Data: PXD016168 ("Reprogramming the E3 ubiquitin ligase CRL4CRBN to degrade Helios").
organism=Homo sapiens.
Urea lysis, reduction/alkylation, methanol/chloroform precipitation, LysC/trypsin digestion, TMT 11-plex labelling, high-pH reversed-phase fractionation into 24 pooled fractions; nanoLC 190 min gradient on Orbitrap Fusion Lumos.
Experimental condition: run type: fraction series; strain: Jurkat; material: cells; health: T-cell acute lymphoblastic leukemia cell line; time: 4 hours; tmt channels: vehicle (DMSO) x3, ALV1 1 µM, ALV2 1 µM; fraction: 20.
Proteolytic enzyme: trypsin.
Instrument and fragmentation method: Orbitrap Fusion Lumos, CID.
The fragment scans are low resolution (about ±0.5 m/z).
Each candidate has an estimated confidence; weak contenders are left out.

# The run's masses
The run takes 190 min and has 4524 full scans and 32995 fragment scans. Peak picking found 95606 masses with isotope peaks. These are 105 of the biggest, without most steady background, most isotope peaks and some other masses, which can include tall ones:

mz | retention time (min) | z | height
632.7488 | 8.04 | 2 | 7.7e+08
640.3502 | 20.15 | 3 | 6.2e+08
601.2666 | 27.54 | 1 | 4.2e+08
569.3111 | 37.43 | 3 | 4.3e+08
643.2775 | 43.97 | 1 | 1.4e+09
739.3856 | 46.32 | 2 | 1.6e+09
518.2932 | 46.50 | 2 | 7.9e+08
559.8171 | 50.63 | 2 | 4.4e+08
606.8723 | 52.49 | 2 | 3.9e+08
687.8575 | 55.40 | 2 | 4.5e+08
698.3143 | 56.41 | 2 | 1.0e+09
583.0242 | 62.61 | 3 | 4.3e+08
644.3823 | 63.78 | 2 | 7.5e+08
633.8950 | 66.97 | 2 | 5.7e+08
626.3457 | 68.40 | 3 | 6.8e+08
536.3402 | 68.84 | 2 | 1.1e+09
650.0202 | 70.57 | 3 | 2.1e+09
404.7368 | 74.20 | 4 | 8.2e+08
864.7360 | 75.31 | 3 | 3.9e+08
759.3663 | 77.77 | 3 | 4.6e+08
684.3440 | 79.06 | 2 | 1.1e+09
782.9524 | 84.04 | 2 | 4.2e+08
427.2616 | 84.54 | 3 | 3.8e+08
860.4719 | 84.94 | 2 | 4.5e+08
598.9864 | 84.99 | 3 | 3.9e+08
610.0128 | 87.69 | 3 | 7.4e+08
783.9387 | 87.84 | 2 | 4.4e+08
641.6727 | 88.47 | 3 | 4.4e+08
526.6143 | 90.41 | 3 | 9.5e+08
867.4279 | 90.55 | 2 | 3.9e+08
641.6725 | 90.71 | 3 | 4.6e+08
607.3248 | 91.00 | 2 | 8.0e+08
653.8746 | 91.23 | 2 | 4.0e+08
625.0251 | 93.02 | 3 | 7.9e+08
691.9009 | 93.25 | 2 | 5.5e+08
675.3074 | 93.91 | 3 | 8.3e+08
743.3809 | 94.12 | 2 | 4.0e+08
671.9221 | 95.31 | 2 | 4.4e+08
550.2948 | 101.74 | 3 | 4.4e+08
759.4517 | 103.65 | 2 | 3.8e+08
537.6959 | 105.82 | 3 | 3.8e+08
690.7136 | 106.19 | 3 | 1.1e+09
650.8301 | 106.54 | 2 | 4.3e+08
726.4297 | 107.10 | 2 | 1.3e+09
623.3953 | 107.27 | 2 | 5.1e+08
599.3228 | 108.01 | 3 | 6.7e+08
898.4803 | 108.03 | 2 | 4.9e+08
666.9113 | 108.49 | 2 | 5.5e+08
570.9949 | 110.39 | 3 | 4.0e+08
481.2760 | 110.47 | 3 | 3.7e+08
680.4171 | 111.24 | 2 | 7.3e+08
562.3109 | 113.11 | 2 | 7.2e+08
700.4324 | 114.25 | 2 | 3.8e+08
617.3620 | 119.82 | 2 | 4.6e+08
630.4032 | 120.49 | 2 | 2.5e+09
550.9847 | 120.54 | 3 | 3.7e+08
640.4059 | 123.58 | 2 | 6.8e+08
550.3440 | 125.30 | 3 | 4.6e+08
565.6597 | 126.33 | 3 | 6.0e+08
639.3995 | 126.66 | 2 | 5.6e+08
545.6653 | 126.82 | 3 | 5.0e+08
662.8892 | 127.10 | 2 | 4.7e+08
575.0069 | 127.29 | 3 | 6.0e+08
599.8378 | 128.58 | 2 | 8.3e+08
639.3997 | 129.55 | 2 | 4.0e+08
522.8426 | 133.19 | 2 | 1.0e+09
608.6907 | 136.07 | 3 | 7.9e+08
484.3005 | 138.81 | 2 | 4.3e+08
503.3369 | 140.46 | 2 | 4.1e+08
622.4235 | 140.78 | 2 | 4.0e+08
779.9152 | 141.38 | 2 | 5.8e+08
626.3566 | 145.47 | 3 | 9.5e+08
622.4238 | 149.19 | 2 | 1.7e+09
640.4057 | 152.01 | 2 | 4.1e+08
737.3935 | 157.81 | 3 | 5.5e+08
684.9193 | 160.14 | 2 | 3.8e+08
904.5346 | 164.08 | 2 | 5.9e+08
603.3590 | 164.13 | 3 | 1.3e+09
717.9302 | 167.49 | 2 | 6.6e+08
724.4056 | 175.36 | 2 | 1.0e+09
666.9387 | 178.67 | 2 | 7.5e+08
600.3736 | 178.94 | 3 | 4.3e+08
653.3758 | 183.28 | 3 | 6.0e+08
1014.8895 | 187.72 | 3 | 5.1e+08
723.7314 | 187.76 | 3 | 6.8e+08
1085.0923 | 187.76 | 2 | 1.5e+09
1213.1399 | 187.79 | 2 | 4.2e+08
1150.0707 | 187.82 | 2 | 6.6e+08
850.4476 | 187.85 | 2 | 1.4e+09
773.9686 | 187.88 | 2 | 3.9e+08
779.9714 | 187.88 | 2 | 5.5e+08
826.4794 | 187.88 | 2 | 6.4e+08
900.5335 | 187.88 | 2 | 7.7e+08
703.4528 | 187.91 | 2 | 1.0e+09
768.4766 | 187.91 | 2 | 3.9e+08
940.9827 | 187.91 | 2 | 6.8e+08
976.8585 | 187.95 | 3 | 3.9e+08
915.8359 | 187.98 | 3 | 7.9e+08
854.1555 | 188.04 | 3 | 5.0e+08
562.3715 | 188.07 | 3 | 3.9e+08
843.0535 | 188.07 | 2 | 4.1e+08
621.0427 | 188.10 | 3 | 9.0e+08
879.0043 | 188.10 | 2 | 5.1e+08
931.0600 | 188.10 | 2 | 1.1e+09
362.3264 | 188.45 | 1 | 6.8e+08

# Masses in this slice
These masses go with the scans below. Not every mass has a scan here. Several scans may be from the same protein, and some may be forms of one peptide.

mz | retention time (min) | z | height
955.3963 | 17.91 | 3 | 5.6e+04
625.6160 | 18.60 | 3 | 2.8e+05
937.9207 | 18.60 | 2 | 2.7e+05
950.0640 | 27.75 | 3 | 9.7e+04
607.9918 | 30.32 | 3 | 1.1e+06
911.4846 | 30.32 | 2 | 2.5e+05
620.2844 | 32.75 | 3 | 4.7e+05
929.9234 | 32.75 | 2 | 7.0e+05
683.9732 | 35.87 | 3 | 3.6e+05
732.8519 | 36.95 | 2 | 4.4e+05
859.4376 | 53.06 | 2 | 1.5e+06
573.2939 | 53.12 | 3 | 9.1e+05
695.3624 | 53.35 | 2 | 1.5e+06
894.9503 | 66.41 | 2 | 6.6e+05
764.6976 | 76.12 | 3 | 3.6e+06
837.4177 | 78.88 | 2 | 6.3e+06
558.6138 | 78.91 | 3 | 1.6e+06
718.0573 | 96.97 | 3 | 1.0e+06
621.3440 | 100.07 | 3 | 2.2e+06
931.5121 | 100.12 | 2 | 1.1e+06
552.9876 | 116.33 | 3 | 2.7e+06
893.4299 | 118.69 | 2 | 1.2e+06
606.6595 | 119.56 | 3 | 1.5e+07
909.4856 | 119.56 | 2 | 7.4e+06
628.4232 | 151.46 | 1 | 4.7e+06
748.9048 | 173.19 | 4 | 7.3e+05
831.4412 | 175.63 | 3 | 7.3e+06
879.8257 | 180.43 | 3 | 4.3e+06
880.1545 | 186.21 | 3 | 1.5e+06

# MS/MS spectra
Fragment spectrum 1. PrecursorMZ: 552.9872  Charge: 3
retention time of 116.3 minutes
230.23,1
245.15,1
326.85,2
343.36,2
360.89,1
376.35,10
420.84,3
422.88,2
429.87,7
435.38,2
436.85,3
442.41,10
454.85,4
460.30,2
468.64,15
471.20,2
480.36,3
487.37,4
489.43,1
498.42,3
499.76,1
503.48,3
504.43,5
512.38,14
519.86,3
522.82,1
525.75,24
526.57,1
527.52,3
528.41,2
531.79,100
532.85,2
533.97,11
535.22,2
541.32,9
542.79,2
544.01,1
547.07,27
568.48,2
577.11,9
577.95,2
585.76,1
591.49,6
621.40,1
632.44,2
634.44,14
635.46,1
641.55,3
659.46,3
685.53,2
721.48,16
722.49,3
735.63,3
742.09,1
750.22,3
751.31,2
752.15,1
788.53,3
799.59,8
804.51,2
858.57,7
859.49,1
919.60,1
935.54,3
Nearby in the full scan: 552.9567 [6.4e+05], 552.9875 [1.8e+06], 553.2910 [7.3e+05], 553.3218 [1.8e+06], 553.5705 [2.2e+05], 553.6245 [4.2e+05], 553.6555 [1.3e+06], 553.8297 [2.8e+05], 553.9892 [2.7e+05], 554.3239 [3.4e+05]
Suggested sequence: [+229.1629]-IVLPM[+15.9949]HSFAQLR
Estimated probability: 99%
Source protein: Trafficking protein particle complex subunit 10 (TRAPPC10, P48553)
Fragment ions:
420.84,y7-H2O++
429.87,y7++
442.41,b2
468.64,b6++
487.37,y4
512.38,b7++
527.52,a3
547.07,p-H2O+++
577.11,b8-H2O++
634.44,y5
635.46,y5 13C
685.53,b10++
721.48,y6
722.49,y6 13C
799.59,b5
858.57,y7
859.49,y7 13C

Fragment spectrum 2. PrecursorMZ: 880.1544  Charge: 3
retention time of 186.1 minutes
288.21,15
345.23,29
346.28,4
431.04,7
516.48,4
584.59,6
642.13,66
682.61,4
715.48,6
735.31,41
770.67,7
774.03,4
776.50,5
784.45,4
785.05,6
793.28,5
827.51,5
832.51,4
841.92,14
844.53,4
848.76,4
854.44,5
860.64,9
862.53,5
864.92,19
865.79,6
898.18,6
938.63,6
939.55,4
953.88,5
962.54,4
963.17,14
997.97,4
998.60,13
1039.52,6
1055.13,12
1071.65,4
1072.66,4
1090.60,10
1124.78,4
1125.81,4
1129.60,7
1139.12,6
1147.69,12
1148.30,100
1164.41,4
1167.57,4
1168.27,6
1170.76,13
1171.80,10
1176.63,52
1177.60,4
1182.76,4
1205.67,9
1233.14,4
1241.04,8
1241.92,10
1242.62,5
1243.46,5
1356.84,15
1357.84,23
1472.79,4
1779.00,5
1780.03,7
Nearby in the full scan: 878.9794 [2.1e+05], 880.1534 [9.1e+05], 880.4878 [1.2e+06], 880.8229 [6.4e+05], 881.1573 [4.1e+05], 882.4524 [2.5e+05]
Suggested sequence: [+229.1629]-N[+0.9840]GTK[+229.1629]PPLDADVNLEAIAGDLR
Estimated probability: 98%
Source protein: Nuclear valosin-containing protein-like (NVL, O15381)
Fragment ions:
288.21,y2
345.23,b1
431.04,b4++
584.59,b7++
642.13,b8++
715.48,y7
735.31,b10++
793.28,y15++
827.51,y8-NH3
841.92,y16++ or b12++
844.53,y8
860.64,b4
898.18,b13++
962.54,b14++
1071.65,y10
1090.60,b17++
1147.69,y20++
1170.76,y11
1171.80,y11 13C
1356.84,y13
1779.00,y17

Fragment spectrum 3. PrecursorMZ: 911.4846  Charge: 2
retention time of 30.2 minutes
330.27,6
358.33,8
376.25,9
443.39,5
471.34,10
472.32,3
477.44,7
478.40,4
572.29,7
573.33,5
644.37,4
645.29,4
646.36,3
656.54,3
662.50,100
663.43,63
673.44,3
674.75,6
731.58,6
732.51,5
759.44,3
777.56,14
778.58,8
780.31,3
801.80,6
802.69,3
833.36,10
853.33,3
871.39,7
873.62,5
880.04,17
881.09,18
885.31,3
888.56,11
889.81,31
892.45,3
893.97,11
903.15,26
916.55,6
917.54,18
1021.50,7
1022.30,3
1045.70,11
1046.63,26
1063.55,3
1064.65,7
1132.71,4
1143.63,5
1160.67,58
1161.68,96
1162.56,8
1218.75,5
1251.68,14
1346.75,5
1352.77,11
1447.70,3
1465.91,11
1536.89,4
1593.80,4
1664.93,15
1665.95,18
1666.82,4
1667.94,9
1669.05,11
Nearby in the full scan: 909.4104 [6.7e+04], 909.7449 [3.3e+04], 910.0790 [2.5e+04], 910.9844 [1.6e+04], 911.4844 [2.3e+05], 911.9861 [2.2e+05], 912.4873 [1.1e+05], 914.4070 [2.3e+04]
Suggested sequence: [+229.1629]-GALTTQDEN[+0.9840]GQTK[+229.1629]
Estimated probability: 99%
Source protein: A-kinase anchor protein 8-like (AKAP8L, Q9ULX6)
Fragment ions:
330.27,a2
376.25,y1
443.39,a3
471.34,b3
472.32,b3 13C
477.44,y2
662.50,y4
673.44,b5
777.56,y5
778.58,y5 13C
888.56,y6-H2O or a7
916.55,b7
1021.50,y7
1045.70,b8
1143.63,b9-NH3
1160.67,b9
1447.70,y11-NH3

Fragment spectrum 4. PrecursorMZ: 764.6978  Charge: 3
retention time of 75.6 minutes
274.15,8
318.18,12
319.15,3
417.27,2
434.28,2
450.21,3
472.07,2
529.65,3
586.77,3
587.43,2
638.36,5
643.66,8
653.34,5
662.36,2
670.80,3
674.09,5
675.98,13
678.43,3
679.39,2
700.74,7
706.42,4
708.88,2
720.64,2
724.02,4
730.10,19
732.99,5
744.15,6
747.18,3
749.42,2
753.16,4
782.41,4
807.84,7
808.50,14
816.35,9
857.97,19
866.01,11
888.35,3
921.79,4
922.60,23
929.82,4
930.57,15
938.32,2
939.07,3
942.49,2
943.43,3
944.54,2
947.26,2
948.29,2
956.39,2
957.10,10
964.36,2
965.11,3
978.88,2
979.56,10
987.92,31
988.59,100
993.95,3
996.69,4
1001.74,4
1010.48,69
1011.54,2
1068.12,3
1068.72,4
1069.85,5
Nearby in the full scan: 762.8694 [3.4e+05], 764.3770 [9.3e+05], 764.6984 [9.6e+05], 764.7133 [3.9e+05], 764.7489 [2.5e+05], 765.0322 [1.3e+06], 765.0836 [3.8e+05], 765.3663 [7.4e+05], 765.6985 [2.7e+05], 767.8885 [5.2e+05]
Suggested sequence: none found

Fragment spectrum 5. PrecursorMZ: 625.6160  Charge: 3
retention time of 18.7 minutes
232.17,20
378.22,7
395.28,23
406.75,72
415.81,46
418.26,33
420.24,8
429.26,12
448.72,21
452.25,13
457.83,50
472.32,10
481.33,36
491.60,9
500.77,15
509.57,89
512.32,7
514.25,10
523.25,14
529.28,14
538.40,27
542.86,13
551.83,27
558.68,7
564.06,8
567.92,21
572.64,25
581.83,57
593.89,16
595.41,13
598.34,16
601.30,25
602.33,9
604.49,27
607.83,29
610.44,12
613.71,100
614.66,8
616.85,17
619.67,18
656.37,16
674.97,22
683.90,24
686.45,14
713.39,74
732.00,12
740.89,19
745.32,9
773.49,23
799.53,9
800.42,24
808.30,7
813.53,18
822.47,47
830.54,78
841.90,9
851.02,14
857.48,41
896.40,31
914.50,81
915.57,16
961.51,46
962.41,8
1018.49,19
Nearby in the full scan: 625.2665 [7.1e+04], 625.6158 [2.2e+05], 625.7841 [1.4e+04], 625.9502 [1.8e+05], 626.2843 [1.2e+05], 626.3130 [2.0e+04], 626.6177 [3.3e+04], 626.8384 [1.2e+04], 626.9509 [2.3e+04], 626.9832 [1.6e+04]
Suggested sequence: [+229.1629]-STPGGGSGMGGSGM[+15.9949]GGYGR
Estimated probability: 99%
Source protein: Heterogeneous nuclear ribonucleoprotein H3 (HNRNPH3, P31942)
Fragment ions:
232.17,y2
378.22,y3-NH3
395.28,y3
418.26,b2
429.26,y9++
452.25,y4
457.83,y10++
472.32,b9-H2O++
481.33,b9++
523.25,y11++
538.40,b11++
551.83,y12++
581.83,b12++
595.41,y13++
610.44,b13++
656.37,y6
674.97,b14-H2O++
683.90,b14++
686.45,b6
713.39,y7
732.00,b16-H2O++
740.89,b16++
773.49,b7
800.42,y8
813.53,b17-H2O++ or b8-NH3
822.47,b17++
830.54,b8
841.90,b18-H2O++
851.02,b18++
857.48,y9
914.50,y10
915.57,y10 13C
961.51,b9
962.41,b9 13C
1018.49,b10

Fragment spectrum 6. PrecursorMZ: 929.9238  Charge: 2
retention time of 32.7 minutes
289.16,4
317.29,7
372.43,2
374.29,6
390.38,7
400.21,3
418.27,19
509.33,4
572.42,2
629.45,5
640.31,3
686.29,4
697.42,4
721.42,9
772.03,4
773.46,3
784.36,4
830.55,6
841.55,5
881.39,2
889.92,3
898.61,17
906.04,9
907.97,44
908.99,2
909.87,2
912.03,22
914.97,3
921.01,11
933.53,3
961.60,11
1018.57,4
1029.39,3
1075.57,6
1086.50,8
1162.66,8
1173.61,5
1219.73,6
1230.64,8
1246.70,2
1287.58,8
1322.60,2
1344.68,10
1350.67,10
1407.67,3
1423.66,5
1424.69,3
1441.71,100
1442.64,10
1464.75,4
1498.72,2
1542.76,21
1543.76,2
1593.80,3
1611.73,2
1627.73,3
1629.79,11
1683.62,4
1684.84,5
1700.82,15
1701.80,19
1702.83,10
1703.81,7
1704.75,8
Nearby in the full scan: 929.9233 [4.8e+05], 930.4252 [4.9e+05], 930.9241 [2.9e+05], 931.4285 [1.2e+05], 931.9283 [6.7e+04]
Relative to scan 5, the neutral mass is about 15.99 Da lighter. Shared peaks include that scan's b2, b7, b8, b9 and b10. Moved by the same mass: scan 5's y6 to 640.31, y7 to 697.42, y8 to 784.36, y9 to 841.55, y10 to 898.61.
Suggested sequence: [+229.1629]-STPGGGSGMGGSGMGGYGR
Estimated probability: 99%
Source protein: Heterogeneous nuclear ribonucleoprotein H3 (HNRNPH3, P31942)
Fragment ions:
317.29,b1
390.38,a2
400.21,b2-H2O
418.27,b2
509.33,y5
572.42,b4
629.45,b5
640.31,y6
697.42,y7
721.42,y17++
772.03,y18++
773.46,b7
784.36,y8
830.55,b8
841.55,y9
881.39,y10-NH3
898.61,y10
921.01,p-H2O++
933.53,a9
961.60,b9
1018.57,b10
1029.39,y11
1075.57,b11
1086.50,y12
1162.66,b12
1173.61,y13
1219.73,b13
1230.64,y14
1287.58,y15
1344.68,y16
1350.67,b14
1407.67,b15
1423.66,y17-H2O
1441.71,y17
1442.64,y17 13C
1464.75,b16
1542.76,y18
1543.76,y18 13C
1627.73,b17
1684.84,b18

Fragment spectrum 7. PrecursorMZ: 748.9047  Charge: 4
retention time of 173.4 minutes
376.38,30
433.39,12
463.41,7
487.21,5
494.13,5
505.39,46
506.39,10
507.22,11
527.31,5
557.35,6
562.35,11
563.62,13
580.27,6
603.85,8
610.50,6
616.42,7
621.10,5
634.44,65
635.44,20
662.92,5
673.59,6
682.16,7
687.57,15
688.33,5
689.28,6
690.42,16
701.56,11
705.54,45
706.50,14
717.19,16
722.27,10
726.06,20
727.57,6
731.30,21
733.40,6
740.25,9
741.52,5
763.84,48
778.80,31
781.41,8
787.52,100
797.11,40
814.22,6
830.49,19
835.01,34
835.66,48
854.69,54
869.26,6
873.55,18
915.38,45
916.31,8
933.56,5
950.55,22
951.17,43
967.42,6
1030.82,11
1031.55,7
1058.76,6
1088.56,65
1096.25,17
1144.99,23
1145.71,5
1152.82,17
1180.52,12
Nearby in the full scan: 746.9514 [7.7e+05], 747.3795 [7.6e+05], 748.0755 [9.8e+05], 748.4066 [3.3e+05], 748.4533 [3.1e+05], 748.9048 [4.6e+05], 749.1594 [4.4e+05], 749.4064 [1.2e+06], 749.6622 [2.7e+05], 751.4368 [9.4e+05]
Suggested sequence: [+229.1629]-QK[+229.1629]PISIDSDLLC[+57.0215]AC[+57.0215]DLAEEK[+229.1629]
Estimated probability: 99%
Source protein: Target of rapamycin complex 2 subunit MAPKAP1 (MAPKAP1, Q9BPZ7)
Fragment ions:
376.38,y1
463.41,b4++
505.39,y2
506.39,y2 13C
507.22,b5++
563.62,b6++
616.42,y3-H2O
621.10,b7++
634.44,y3
635.44,y3 13C
662.92,y9++
687.57,a2 or y4-H2O
705.54,y4
706.50,y4 13C
722.27,b9++
778.80,b10++
835.01,b11++
915.38,b12++
933.56,y6
950.55,b13++
1030.82,b14++
1088.56,b15++
1144.99,b16++
1180.52,b17++

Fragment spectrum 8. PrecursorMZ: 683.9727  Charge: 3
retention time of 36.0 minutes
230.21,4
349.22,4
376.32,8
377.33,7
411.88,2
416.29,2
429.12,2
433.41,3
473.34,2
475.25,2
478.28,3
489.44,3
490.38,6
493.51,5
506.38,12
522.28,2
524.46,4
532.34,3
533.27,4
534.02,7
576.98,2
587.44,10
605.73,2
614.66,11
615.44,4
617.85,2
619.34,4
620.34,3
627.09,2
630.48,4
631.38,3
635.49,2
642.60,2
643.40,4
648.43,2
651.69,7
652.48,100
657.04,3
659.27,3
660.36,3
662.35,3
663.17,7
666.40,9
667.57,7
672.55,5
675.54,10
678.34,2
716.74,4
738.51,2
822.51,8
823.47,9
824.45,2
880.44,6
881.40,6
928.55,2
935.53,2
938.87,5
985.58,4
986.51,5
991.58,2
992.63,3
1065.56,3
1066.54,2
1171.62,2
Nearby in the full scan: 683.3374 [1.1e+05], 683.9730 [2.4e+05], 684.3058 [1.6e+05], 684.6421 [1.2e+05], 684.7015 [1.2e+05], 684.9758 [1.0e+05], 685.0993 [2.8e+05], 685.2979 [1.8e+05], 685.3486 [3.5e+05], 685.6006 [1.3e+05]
Suggested sequence: [+229.1629]-GGGGSGGYYGQGGM[+15.9949]SGGGWR
Estimated probability: 90%
Source protein: Heterogeneous nuclear ribonucleoprotein H3 (HNRNPH3, P31942)
Fragment ions:
532.34,y5
533.27,y11++
614.66,b12++ or y12++
619.34,y6
659.27,b7
822.51,b8
823.47,y8
824.45,y8 13C
880.44,y9
985.58,b9
1065.56,y11

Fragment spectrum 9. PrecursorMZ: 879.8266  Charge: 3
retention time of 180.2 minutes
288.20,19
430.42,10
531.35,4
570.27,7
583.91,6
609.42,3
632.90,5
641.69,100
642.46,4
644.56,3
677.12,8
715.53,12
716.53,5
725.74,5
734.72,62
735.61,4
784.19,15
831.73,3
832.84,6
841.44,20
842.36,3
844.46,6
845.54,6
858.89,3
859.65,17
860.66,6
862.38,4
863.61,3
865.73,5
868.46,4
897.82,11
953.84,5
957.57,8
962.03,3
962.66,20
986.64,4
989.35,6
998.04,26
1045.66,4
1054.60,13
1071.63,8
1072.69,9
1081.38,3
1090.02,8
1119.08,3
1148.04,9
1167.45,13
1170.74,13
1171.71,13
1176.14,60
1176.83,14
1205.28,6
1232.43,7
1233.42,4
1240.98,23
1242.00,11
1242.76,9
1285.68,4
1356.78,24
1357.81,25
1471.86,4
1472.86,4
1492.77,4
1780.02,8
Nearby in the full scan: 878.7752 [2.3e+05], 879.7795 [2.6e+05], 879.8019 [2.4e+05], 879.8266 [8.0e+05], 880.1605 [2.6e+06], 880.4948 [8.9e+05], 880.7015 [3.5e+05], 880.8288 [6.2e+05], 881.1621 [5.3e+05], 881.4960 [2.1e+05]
Relative to scan 2, the neutral mass is about 0.98 Da lighter. Shared peaks include that scan's b13++, y2, y7, y8, y10, y11, y13 and y20++.
Suggested sequence: [+229.1629]-NGTK[+229.1629]PPLDADVNLEAIAGDLR
Estimated probability: 99%
Source protein: Nuclear valosin-containing protein-like (NVL, O15381)
Fragment ions:
288.20,y2
430.42,b4++
531.35,y5
583.91,b7++
641.69,b8++
644.56,y6
677.12,b9++
715.53,y7
716.53,y7 13C
734.72,b10++
784.19,b11++
841.44,y16++ or b12++
844.46,y8
859.65,b4
860.66,b4 13C
897.82,b13++
957.57,y9
962.03,b14++
998.04,b15++
1071.63,y10
1090.02,b17++
1119.08,y19++
1148.04,y20++
1170.74,y11
1232.43,b20++
1285.68,y12
1356.78,y13
1357.81,y13 13C
1471.86,y14
1472.86,y14 13C

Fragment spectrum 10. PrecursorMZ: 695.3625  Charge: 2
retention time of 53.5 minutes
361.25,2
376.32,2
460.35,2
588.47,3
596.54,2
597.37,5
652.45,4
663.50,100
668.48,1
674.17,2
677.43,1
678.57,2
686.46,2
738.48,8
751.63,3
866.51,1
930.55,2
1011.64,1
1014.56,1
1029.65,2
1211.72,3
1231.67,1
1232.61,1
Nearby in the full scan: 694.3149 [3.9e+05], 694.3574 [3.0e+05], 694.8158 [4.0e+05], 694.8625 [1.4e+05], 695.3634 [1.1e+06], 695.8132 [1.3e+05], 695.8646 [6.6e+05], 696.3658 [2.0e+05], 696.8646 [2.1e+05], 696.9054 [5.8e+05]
Suggested sequence: [+229.1629]-MVYDM[+15.9949]EK[+229.1629]
Estimated probability: 90%
Source protein: Nicastrin (NCSTN, Q92542)
Fragment ions:
361.25,b1
376.32,y1
460.35,b2
652.45,y3
686.46,p-H2O++
738.48,b4
1011.64,y6-H2O
1014.56,b6

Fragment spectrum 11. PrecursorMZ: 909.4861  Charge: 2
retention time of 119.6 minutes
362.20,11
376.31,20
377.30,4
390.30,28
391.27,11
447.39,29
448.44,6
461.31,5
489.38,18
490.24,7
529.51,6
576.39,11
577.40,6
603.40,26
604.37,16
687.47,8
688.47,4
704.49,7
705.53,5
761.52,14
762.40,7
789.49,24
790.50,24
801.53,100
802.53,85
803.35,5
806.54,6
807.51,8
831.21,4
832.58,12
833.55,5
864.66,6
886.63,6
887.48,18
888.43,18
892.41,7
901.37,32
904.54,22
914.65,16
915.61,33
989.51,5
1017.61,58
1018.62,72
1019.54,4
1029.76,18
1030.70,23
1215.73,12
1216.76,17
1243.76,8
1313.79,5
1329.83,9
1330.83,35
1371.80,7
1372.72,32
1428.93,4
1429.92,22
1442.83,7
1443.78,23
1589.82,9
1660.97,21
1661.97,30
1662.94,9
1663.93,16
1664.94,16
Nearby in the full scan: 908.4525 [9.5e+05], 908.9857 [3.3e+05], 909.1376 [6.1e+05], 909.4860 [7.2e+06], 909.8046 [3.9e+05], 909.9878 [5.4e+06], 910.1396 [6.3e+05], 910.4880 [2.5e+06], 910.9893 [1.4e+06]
Suggested sequence: [+229.1629]-C[+57.0215]VNWDLPQEAK[+229.1629]
Estimated probability: 99%
Source protein: Phosphatidylinositol 3-kinase catalytic subunit type 3 (PIK3C3, Q8NEB9)
Fragment ions:
362.20,a1
376.31,y1
377.30,y1 13C
390.30,b1
447.39,y2
448.44,y2 13C
461.31,a2
489.38,b2
490.24,b2 13C
576.39,y3
603.40,b3
687.47,y4-NH3
688.47,y4-NH3 13C
704.49,y4
761.52,a4
789.49,b4
801.53,y5
886.63,b5-H2O
887.48,b5-NH3
901.37,p-NH3++
904.54,b5
914.65,y6
989.51,a6
1017.61,b6
1029.76,y7
1215.73,y8
1329.83,y9
1371.80,b9
1428.93,y10
1442.83,b10

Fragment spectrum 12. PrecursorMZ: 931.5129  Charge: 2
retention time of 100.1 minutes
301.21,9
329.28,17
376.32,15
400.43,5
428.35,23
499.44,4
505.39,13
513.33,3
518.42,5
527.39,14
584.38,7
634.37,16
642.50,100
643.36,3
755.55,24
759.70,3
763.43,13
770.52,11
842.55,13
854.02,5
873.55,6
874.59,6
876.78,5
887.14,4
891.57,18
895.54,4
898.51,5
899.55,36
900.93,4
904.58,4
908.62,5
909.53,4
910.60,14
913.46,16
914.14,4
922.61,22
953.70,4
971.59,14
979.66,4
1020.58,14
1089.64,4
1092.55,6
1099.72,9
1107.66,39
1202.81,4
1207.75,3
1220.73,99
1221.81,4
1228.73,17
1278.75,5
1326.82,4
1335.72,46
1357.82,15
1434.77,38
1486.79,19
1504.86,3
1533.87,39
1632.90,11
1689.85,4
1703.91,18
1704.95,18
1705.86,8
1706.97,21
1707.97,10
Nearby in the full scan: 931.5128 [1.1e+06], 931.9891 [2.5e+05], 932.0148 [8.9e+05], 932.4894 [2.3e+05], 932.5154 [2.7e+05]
Suggested sequence: [+229.1629]-VVVDLSEQEEEK[+229.1629]
Estimated probability: 99%
Source protein: tRNA (guanine(26)-N(2))-dimethyltransferase (TRMT1, Q9NXH9)
Fragment ions:
301.21,a1
329.28,b1
376.32,y1
400.43,a2
428.35,b2
499.44,a3
505.39,y2
527.39,b3
634.37,y3
642.50,b4
643.36,b4 13C
755.55,b5
763.43,y4
842.55,b6
873.55,y5-H2O
891.57,y5
922.61,p-H2O++
953.70,b7-H2O
971.59,b7
1020.58,y6
1089.64,y7-H2O
1099.72,b8
1107.66,y7
1202.81,y8-H2O
1220.73,y8
1221.81,y8 13C
1228.73,b9
1335.72,y9
1357.82,b10
1434.77,y10
1486.79,b11
1533.87,y11

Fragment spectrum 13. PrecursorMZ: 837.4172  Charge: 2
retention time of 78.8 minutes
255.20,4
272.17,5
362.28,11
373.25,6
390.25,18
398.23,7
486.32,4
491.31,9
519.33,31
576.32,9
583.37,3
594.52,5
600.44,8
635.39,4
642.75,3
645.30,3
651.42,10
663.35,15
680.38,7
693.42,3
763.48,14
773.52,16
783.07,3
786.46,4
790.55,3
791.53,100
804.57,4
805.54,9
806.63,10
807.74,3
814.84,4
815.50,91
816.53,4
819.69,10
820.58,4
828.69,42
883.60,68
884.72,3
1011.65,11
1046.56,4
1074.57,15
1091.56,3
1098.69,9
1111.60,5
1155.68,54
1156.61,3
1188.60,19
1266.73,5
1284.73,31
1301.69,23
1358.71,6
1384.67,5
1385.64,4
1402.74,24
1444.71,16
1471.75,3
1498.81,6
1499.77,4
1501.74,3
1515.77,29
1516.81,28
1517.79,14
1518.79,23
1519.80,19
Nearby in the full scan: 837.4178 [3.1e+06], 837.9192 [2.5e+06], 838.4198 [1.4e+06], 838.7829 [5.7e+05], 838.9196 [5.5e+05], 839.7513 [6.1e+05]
Suggested sequence: [+229.1629]-C[+57.0215]EGSQPWNLTPR
Estimated probability: 99%
Source protein: Phosphorylase b kinase gamma catalytic chain, liver/testis isoform (PHKG2, P15735)
Fragment ions:
255.20,y2-NH3
272.17,y2
362.28,a1
373.25,y3
390.25,b1
486.32,y4
491.31,a2
519.33,b2
576.32,b3
583.37,y5-NH3
600.44,y5
635.39,a4
645.30,b4-H2O
663.35,b4
763.48,a5
773.52,b5-H2O
786.46,y6
791.53,b5
828.69,p-H2O++
883.60,y7
884.72,y7 13C
1011.65,y8
1046.56,a7
1074.57,b7
1098.69,y9
1155.68,y10
1156.61,y10 13C
1188.60,b8
1266.73,y11-H2O
1284.73,y11
1301.69,b9
1384.67,b10-H2O
1402.74,b10
1471.75,a11
1499.77,b11

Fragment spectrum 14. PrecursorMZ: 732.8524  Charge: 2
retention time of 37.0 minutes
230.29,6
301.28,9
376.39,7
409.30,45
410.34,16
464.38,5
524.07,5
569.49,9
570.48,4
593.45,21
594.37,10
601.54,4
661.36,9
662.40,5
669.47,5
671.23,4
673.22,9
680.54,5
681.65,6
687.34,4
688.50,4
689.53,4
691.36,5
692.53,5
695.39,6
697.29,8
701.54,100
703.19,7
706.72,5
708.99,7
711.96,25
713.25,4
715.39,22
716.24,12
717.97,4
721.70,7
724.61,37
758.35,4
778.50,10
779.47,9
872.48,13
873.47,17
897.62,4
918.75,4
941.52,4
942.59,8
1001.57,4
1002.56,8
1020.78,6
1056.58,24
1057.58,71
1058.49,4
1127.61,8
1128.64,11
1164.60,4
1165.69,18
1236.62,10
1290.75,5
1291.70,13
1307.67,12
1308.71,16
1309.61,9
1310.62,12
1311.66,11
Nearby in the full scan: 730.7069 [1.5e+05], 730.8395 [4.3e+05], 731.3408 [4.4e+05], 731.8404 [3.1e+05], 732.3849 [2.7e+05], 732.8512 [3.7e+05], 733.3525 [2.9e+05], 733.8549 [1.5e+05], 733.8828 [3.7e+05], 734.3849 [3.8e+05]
Suggested sequence: [+229.1629]-AYEGQYDAYR
Estimated probability: 99%
Source protein: A-kinase anchor protein 8-like (AKAP8L, Q9ULX6)
Fragment ions:
301.28,b1
409.30,y3
410.34,y3 13C
464.38,b2
593.45,b3
594.37,b3 13C
669.47,y5-H2O
687.34,y5
778.50,b5
872.48,y7
941.52,b6
1001.57,y8
1056.58,b7
1127.61,b8
1164.60,y9
1290.75,b9

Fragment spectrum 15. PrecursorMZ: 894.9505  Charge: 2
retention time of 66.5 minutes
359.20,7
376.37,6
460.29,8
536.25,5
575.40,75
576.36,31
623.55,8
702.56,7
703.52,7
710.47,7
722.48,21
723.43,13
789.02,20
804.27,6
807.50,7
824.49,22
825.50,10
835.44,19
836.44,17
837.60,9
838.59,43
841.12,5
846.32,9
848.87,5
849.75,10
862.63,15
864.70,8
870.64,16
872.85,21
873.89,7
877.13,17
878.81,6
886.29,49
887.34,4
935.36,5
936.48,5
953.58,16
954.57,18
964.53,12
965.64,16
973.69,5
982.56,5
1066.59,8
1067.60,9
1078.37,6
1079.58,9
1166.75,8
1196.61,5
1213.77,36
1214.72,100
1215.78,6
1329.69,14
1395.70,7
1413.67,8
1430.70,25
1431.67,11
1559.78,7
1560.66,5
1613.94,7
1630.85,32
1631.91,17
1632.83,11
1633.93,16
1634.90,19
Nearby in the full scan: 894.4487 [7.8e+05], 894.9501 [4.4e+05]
Suggested sequence: [+229.1629]-ETDFIENSSC[+57.0215]K[+229.1629] via the M+1 peak
Estimated probability: 98%
Source protein: Gametogenetin-binding protein 2 (GGNBP2, Q9H3C7)
Fragment ions:
376.37,y1
460.29,b2
575.40,b3
576.36,b3 13C
623.55,y3
710.47,y4
722.48,b4
824.49,y5
825.50,y5 13C
835.44,b5
953.58,y6
964.53,b6
1066.59,y7
1196.61,y8-NH3
1213.77,y8
1395.70,b10-NH3

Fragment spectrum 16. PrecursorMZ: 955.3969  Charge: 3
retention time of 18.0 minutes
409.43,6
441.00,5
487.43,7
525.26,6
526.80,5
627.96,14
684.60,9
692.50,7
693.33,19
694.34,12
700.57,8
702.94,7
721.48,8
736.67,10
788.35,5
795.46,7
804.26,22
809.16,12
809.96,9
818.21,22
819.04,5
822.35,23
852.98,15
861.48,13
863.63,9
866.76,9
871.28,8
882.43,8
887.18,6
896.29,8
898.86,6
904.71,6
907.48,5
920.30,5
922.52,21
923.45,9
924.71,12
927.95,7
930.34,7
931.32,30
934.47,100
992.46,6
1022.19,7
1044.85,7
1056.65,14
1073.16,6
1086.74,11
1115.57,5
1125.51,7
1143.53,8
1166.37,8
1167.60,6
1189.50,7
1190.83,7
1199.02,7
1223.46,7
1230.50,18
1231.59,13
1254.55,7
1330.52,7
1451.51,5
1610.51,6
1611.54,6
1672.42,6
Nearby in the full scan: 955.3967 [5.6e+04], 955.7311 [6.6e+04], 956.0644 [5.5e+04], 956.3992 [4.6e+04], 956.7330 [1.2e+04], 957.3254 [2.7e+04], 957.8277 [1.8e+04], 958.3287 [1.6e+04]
Suggested sequence: [+229.1629]-GLSPHC[+57.0215]NGSDC[+57.0215]GYSSSM[+15.9949]EGSETGSR
Estimated probability: 99%
Source protein: Gametogenetin-binding protein 2 (GGNBP2, Q9H3C7)
Fragment ions:
487.43,b3
526.80,b8++
627.96,b10++
693.33,y7
721.48,b5
736.67,b12++
804.26,y8-H2O
818.21,b13++
822.35,y8
861.48,b14++
863.63,y16++
992.46,y19++
1022.19,b17++
1056.65,y10
1086.74,b18++
1125.51,y11-H2O
1143.53,y11
1189.50,y22++
1230.50,y12
1231.59,y12 13C
1254.55,b10
1610.51,y15
1611.54,y15 13C

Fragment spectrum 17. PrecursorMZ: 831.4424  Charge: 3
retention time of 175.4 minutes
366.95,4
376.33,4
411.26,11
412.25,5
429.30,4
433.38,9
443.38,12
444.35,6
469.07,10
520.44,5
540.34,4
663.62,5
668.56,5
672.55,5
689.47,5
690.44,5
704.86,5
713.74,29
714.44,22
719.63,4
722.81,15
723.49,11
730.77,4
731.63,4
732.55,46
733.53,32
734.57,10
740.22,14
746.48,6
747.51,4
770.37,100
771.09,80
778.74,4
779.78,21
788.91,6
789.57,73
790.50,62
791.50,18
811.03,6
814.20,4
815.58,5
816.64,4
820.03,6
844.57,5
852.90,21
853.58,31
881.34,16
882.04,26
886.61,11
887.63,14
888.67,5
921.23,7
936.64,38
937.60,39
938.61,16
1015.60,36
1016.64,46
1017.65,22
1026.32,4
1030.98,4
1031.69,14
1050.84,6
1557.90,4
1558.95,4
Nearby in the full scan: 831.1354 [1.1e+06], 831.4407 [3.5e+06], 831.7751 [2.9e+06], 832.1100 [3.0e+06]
Suggested sequence: [+229.1629]-NVPQFAEPTETLFGPDSGK[+229.1629]
Estimated probability: 99%
Source protein: Gametogenetin-binding protein 2 (GGNBP2, Q9H3C7)
Fragment ions:
366.95,y5++
376.33,y1
433.38,y2
443.38,b2
469.07,y7++
520.44,y3
540.34,b3
668.56,b4
713.74,b11-H2O++
714.44,y5-H2O
722.81,b11++
732.55,y5
789.57,y6
815.58,b5
852.90,b13++
881.34,b14++
886.61,b6
936.64,y7
1015.60,b7
1016.64,y17-H2O++
1031.69,y8-H2O

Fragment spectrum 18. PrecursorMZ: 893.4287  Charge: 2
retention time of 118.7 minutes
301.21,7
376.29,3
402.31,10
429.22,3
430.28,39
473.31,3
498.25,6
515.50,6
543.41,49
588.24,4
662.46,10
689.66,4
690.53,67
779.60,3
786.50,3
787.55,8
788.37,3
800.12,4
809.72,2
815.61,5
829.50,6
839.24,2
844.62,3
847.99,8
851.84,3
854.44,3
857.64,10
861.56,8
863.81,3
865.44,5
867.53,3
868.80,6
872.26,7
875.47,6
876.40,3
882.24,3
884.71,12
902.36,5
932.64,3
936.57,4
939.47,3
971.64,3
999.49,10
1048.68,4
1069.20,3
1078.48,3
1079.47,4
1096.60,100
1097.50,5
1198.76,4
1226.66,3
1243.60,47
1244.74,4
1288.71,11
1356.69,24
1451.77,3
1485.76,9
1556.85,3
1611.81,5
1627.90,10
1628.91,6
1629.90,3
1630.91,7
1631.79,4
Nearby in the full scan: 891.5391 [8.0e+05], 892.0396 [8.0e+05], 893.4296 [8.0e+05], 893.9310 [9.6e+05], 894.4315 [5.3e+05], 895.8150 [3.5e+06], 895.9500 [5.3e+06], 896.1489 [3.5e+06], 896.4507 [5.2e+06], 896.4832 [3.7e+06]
Suggested sequence: [+229.1629]-AEIFPPSGMEYC[+57.0215]R
Estimated probability: 99%
Source protein: Trafficking protein particle complex subunit 10 (TRAPPC10, P48553)
Fragment ions:
301.21,b1
402.31,a2
430.28,b2
498.25,y3
515.50,a3
543.41,b3
662.46,a4
690.53,b4
787.55,b5
788.37,b5 13C
902.36,y7
971.64,b7
999.49,y8
1078.48,y9-H2O
1079.47,y9-NH3
1096.60,y9
1097.50,y9 13C
1226.66,y10-NH3
1243.60,y10
1244.74,y10 13C
1288.71,b10
1356.69,y11
1451.77,b11
1485.76,y12
1611.81,b12

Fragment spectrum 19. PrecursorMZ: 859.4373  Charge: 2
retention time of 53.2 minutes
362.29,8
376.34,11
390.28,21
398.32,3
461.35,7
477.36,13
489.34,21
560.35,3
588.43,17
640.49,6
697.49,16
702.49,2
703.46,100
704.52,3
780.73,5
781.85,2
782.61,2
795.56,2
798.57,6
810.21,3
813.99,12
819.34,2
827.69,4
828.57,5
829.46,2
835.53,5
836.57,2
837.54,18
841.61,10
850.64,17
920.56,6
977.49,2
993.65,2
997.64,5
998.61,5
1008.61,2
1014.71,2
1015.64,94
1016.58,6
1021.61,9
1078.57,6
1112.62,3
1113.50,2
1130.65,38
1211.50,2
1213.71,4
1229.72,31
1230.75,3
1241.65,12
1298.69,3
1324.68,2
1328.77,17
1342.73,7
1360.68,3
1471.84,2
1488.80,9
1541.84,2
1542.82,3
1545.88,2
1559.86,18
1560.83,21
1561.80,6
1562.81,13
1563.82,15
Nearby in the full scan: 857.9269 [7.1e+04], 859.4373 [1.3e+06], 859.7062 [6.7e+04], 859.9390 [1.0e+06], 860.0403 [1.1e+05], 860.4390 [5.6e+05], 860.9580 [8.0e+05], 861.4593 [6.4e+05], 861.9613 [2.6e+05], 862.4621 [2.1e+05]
Suggested sequence: [+229.1629]-C[+57.0215]VVDC[+57.0215]GTGYTK[+229.1629]
Estimated probability: 99%
Source protein: Actin-related protein 3 (ACTR3, P61158) (or a close relative)
Fragment ions:
362.29,a1
376.34,y1
390.28,b1
461.35,a2
477.36,y2
489.34,b2
560.35,a3
588.43,b3
640.49,y3
697.49,y4
703.46,b4
704.52,b4 13C
798.57,y5
835.53,a5
837.54,y6-H2O
850.64,p-H2O++
920.56,b6
993.65,a7
997.64,y7-H2O
1015.64,y7
1016.58,y7 13C
1021.61,b7
1078.57,b8
1112.62,y8-H2O
1130.65,y8
1213.71,a9
1229.72,y9
1230.75,y9 13C
1241.65,b9
1324.68,b10-H2O
1328.77,y10
1342.73,b10

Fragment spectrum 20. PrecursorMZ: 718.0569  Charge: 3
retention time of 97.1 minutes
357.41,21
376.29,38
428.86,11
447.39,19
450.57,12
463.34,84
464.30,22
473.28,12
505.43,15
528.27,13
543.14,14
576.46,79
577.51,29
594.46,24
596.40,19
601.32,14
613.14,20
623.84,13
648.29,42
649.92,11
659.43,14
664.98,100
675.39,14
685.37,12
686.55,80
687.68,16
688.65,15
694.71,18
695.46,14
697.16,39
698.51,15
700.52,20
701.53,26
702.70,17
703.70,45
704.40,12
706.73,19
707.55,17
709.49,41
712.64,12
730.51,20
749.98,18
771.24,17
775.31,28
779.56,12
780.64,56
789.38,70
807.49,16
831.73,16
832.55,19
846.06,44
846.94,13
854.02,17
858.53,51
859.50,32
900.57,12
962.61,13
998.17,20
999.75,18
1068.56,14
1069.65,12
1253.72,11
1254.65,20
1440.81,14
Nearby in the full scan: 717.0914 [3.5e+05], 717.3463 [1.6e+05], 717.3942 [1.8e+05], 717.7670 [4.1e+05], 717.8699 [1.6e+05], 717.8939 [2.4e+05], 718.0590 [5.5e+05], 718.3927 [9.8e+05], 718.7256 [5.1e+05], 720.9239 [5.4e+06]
Suggested sequence: [+229.1629]-NEQEQPLGQWHLSK[+229.1629]
Estimated probability: 99%
Source protein: Sulfhydryl oxidase 1 (QSOX1, O00391)
Fragment ions:
357.41,y4++
376.29,y1
463.34,y2
464.30,y2 13C
473.28,b2
543.14,y7++
576.46,y3
577.51,y3 13C
601.32,b3
648.29,y9++
730.51,b4
789.38,b11++
858.53,b5
859.50,b5 13C
1068.56,b7
1069.65,b7 13C
1253.72,b9

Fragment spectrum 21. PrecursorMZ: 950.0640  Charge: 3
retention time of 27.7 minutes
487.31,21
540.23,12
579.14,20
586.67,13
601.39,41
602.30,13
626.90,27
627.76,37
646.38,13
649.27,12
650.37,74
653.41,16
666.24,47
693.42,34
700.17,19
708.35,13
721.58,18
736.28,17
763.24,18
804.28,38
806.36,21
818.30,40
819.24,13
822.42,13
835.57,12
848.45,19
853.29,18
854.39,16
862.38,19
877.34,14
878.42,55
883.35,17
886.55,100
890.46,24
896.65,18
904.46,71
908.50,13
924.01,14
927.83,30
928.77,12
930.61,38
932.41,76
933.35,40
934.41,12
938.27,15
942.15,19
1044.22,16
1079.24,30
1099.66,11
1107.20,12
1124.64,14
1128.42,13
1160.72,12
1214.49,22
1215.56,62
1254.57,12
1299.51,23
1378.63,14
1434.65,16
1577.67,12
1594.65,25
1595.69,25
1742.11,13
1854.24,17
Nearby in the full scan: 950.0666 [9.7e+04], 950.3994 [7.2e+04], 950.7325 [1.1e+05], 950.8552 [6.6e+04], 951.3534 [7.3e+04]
Relative to scan 16, the neutral mass is about 16.00 Da lighter. The peaks in common include scan 16's b3, b5, b10, b10++, b12++, b13++, y7 and y8. Shifted by that mass: that scan's y12 to 1214.49, y15 to 1594.65.
Suggested sequence: [+229.1629]-GLSPHC[+57.0215]NGSDC[+57.0215]GYSSSMEGSETGSR
Estimated probability: 90%
Source protein: Gametogenetin-binding protein 2 (GGNBP2, Q9H3C7)
Fragment ions:
487.31,b3
627.76,b10++
693.42,y7
721.58,b5
736.28,b12++
818.30,b13++
822.42,y8
927.83,y18++
1107.20,b19++
1214.49,y12
1254.57,b10
1434.65,y14
1594.65,y15
1595.69,y15 13C

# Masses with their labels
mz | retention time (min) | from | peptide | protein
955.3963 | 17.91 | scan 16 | [+229.1629]-GLSPHC[+57.0215]NGSDC[+57.0215]GYSSSM[+15.9949]EGSETGSR | GGNBP2
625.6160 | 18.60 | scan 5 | [+229.1629]-STPGGGSGMGGSGM[+15.9949]GGYGR | HNRNPH3
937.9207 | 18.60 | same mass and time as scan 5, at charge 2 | [+229.1629]-STPGGGSGMGGSGM[+15.9949]GGYGR | HNRNPH3
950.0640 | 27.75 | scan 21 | [+229.1629]-GLSPHC[+57.0215]NGSDC[+57.0215]GYSSSMEGSETGSR | GGNBP2
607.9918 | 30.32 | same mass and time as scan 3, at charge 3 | [+229.1629]-GALTTQDEN[+0.9840]GQTK[+229.1629] | AKAP8L
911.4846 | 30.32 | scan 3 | [+229.1629]-GALTTQDEN[+0.9840]GQTK[+229.1629] | AKAP8L
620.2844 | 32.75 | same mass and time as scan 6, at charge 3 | [+229.1629]-STPGGGSGMGGSGMGGYGR | HNRNPH3
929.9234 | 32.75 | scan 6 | [+229.1629]-STPGGGSGMGGSGMGGYGR | HNRNPH3
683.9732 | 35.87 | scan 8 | [+229.1629]-GGGGSGGYYGQGGM[+15.9949]SGGGWR | HNRNPH3
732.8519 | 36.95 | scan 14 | [+229.1629]-AYEGQYDAYR | AKAP8L
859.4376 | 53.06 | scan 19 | [+229.1629]-C[+57.0215]VVDC[+57.0215]GTGYTK[+229.1629] | ACTR3 (or a close relative)
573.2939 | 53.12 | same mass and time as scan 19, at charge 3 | [+229.1629]-C[+57.0215]VVDC[+57.0215]GTGYTK[+229.1629] | ACTR3 (or a close relative)
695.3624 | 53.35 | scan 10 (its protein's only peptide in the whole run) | [+229.1629]-MVYDM[+15.9949]EK[+229.1629] | NCSTN (rests on one peptide)
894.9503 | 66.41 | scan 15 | [+229.1629]-ETDFIENSSC[+57.0215]K[+229.1629] via the M+1 peak | GGNBP2
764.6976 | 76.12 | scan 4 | unassigned | -
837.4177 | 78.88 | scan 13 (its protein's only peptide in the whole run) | [+229.1629]-C[+57.0215]EGSQPWNLTPR | PHKG2 (rests on one peptide)
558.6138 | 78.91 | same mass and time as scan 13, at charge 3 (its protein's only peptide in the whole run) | [+229.1629]-C[+57.0215]EGSQPWNLTPR | PHKG2 (rests on one peptide)
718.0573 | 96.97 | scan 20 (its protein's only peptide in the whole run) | [+229.1629]-NEQEQPLGQWHLSK[+229.1629] | QSOX1 (rests on one peptide)
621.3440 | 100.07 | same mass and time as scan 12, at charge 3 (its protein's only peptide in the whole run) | [+229.1629]-VVVDLSEQEEEK[+229.1629] | TRMT1 (rests on one peptide)
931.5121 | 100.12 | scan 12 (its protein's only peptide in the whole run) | [+229.1629]-VVVDLSEQEEEK[+229.1629] | TRMT1 (rests on one peptide)
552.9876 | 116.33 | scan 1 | [+229.1629]-IVLPM[+15.9949]HSFAQLR | TRAPPC10
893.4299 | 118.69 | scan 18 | [+229.1629]-AEIFPPSGMEYC[+57.0215]R | TRAPPC10
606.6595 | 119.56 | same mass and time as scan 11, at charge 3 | [+229.1629]-C[+57.0215]VNWDLPQEAK[+229.1629] | PIK3C3
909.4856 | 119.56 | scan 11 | [+229.1629]-C[+57.0215]VNWDLPQEAK[+229.1629] | PIK3C3
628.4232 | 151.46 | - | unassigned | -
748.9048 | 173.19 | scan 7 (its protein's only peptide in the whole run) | [+229.1629]-QK[+229.1629]PISIDSDLLC[+57.0215]AC[+57.0215]DLAEEK[+229.1629] | MAPKAP1 (rests on one peptide)
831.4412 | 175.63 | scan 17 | [+229.1629]-NVPQFAEPTETLFGPDSGK[+229.1629] | GGNBP2
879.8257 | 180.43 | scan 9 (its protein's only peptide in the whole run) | [+229.1629]-NGTK[+229.1629]PPLDADVNLEAIAGDLR | NVL (rests on one peptide)
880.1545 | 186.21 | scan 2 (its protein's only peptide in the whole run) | [+229.1629]-N[+0.9840]GTK[+229.1629]PPLDADVNLEAIAGDLR | NVL (rests on one peptide)

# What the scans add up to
- Scans 1 and 18: 2 peptides of Trafficking protein particle complex subunit 10 (TRAPPC10, P48553). These scans cover residues 578-589 and 1063-1075 of its 1259 residues.
- Scans 3 and 14: 2 peptides of A-kinase anchor protein 8-like (AKAP8L, Q9ULX6). These scans cover residues 156-165 and 350-362 of its 646 residues.
- Scans 5, 6 and 8: 2 peptides of Heterogeneous nuclear ribonucleoprotein H3 (HNRNPH3, P31942). These scans cover residues 269-287 and 324-343 of its 346 residues.
- Scans 15, 16, 17 and 21: 3 peptides of Gametogenetin-binding protein 2 (GGNBP2, Q9H3C7). These scans cover residues 406-416, 456-480 and 603-621 of its 697 residues.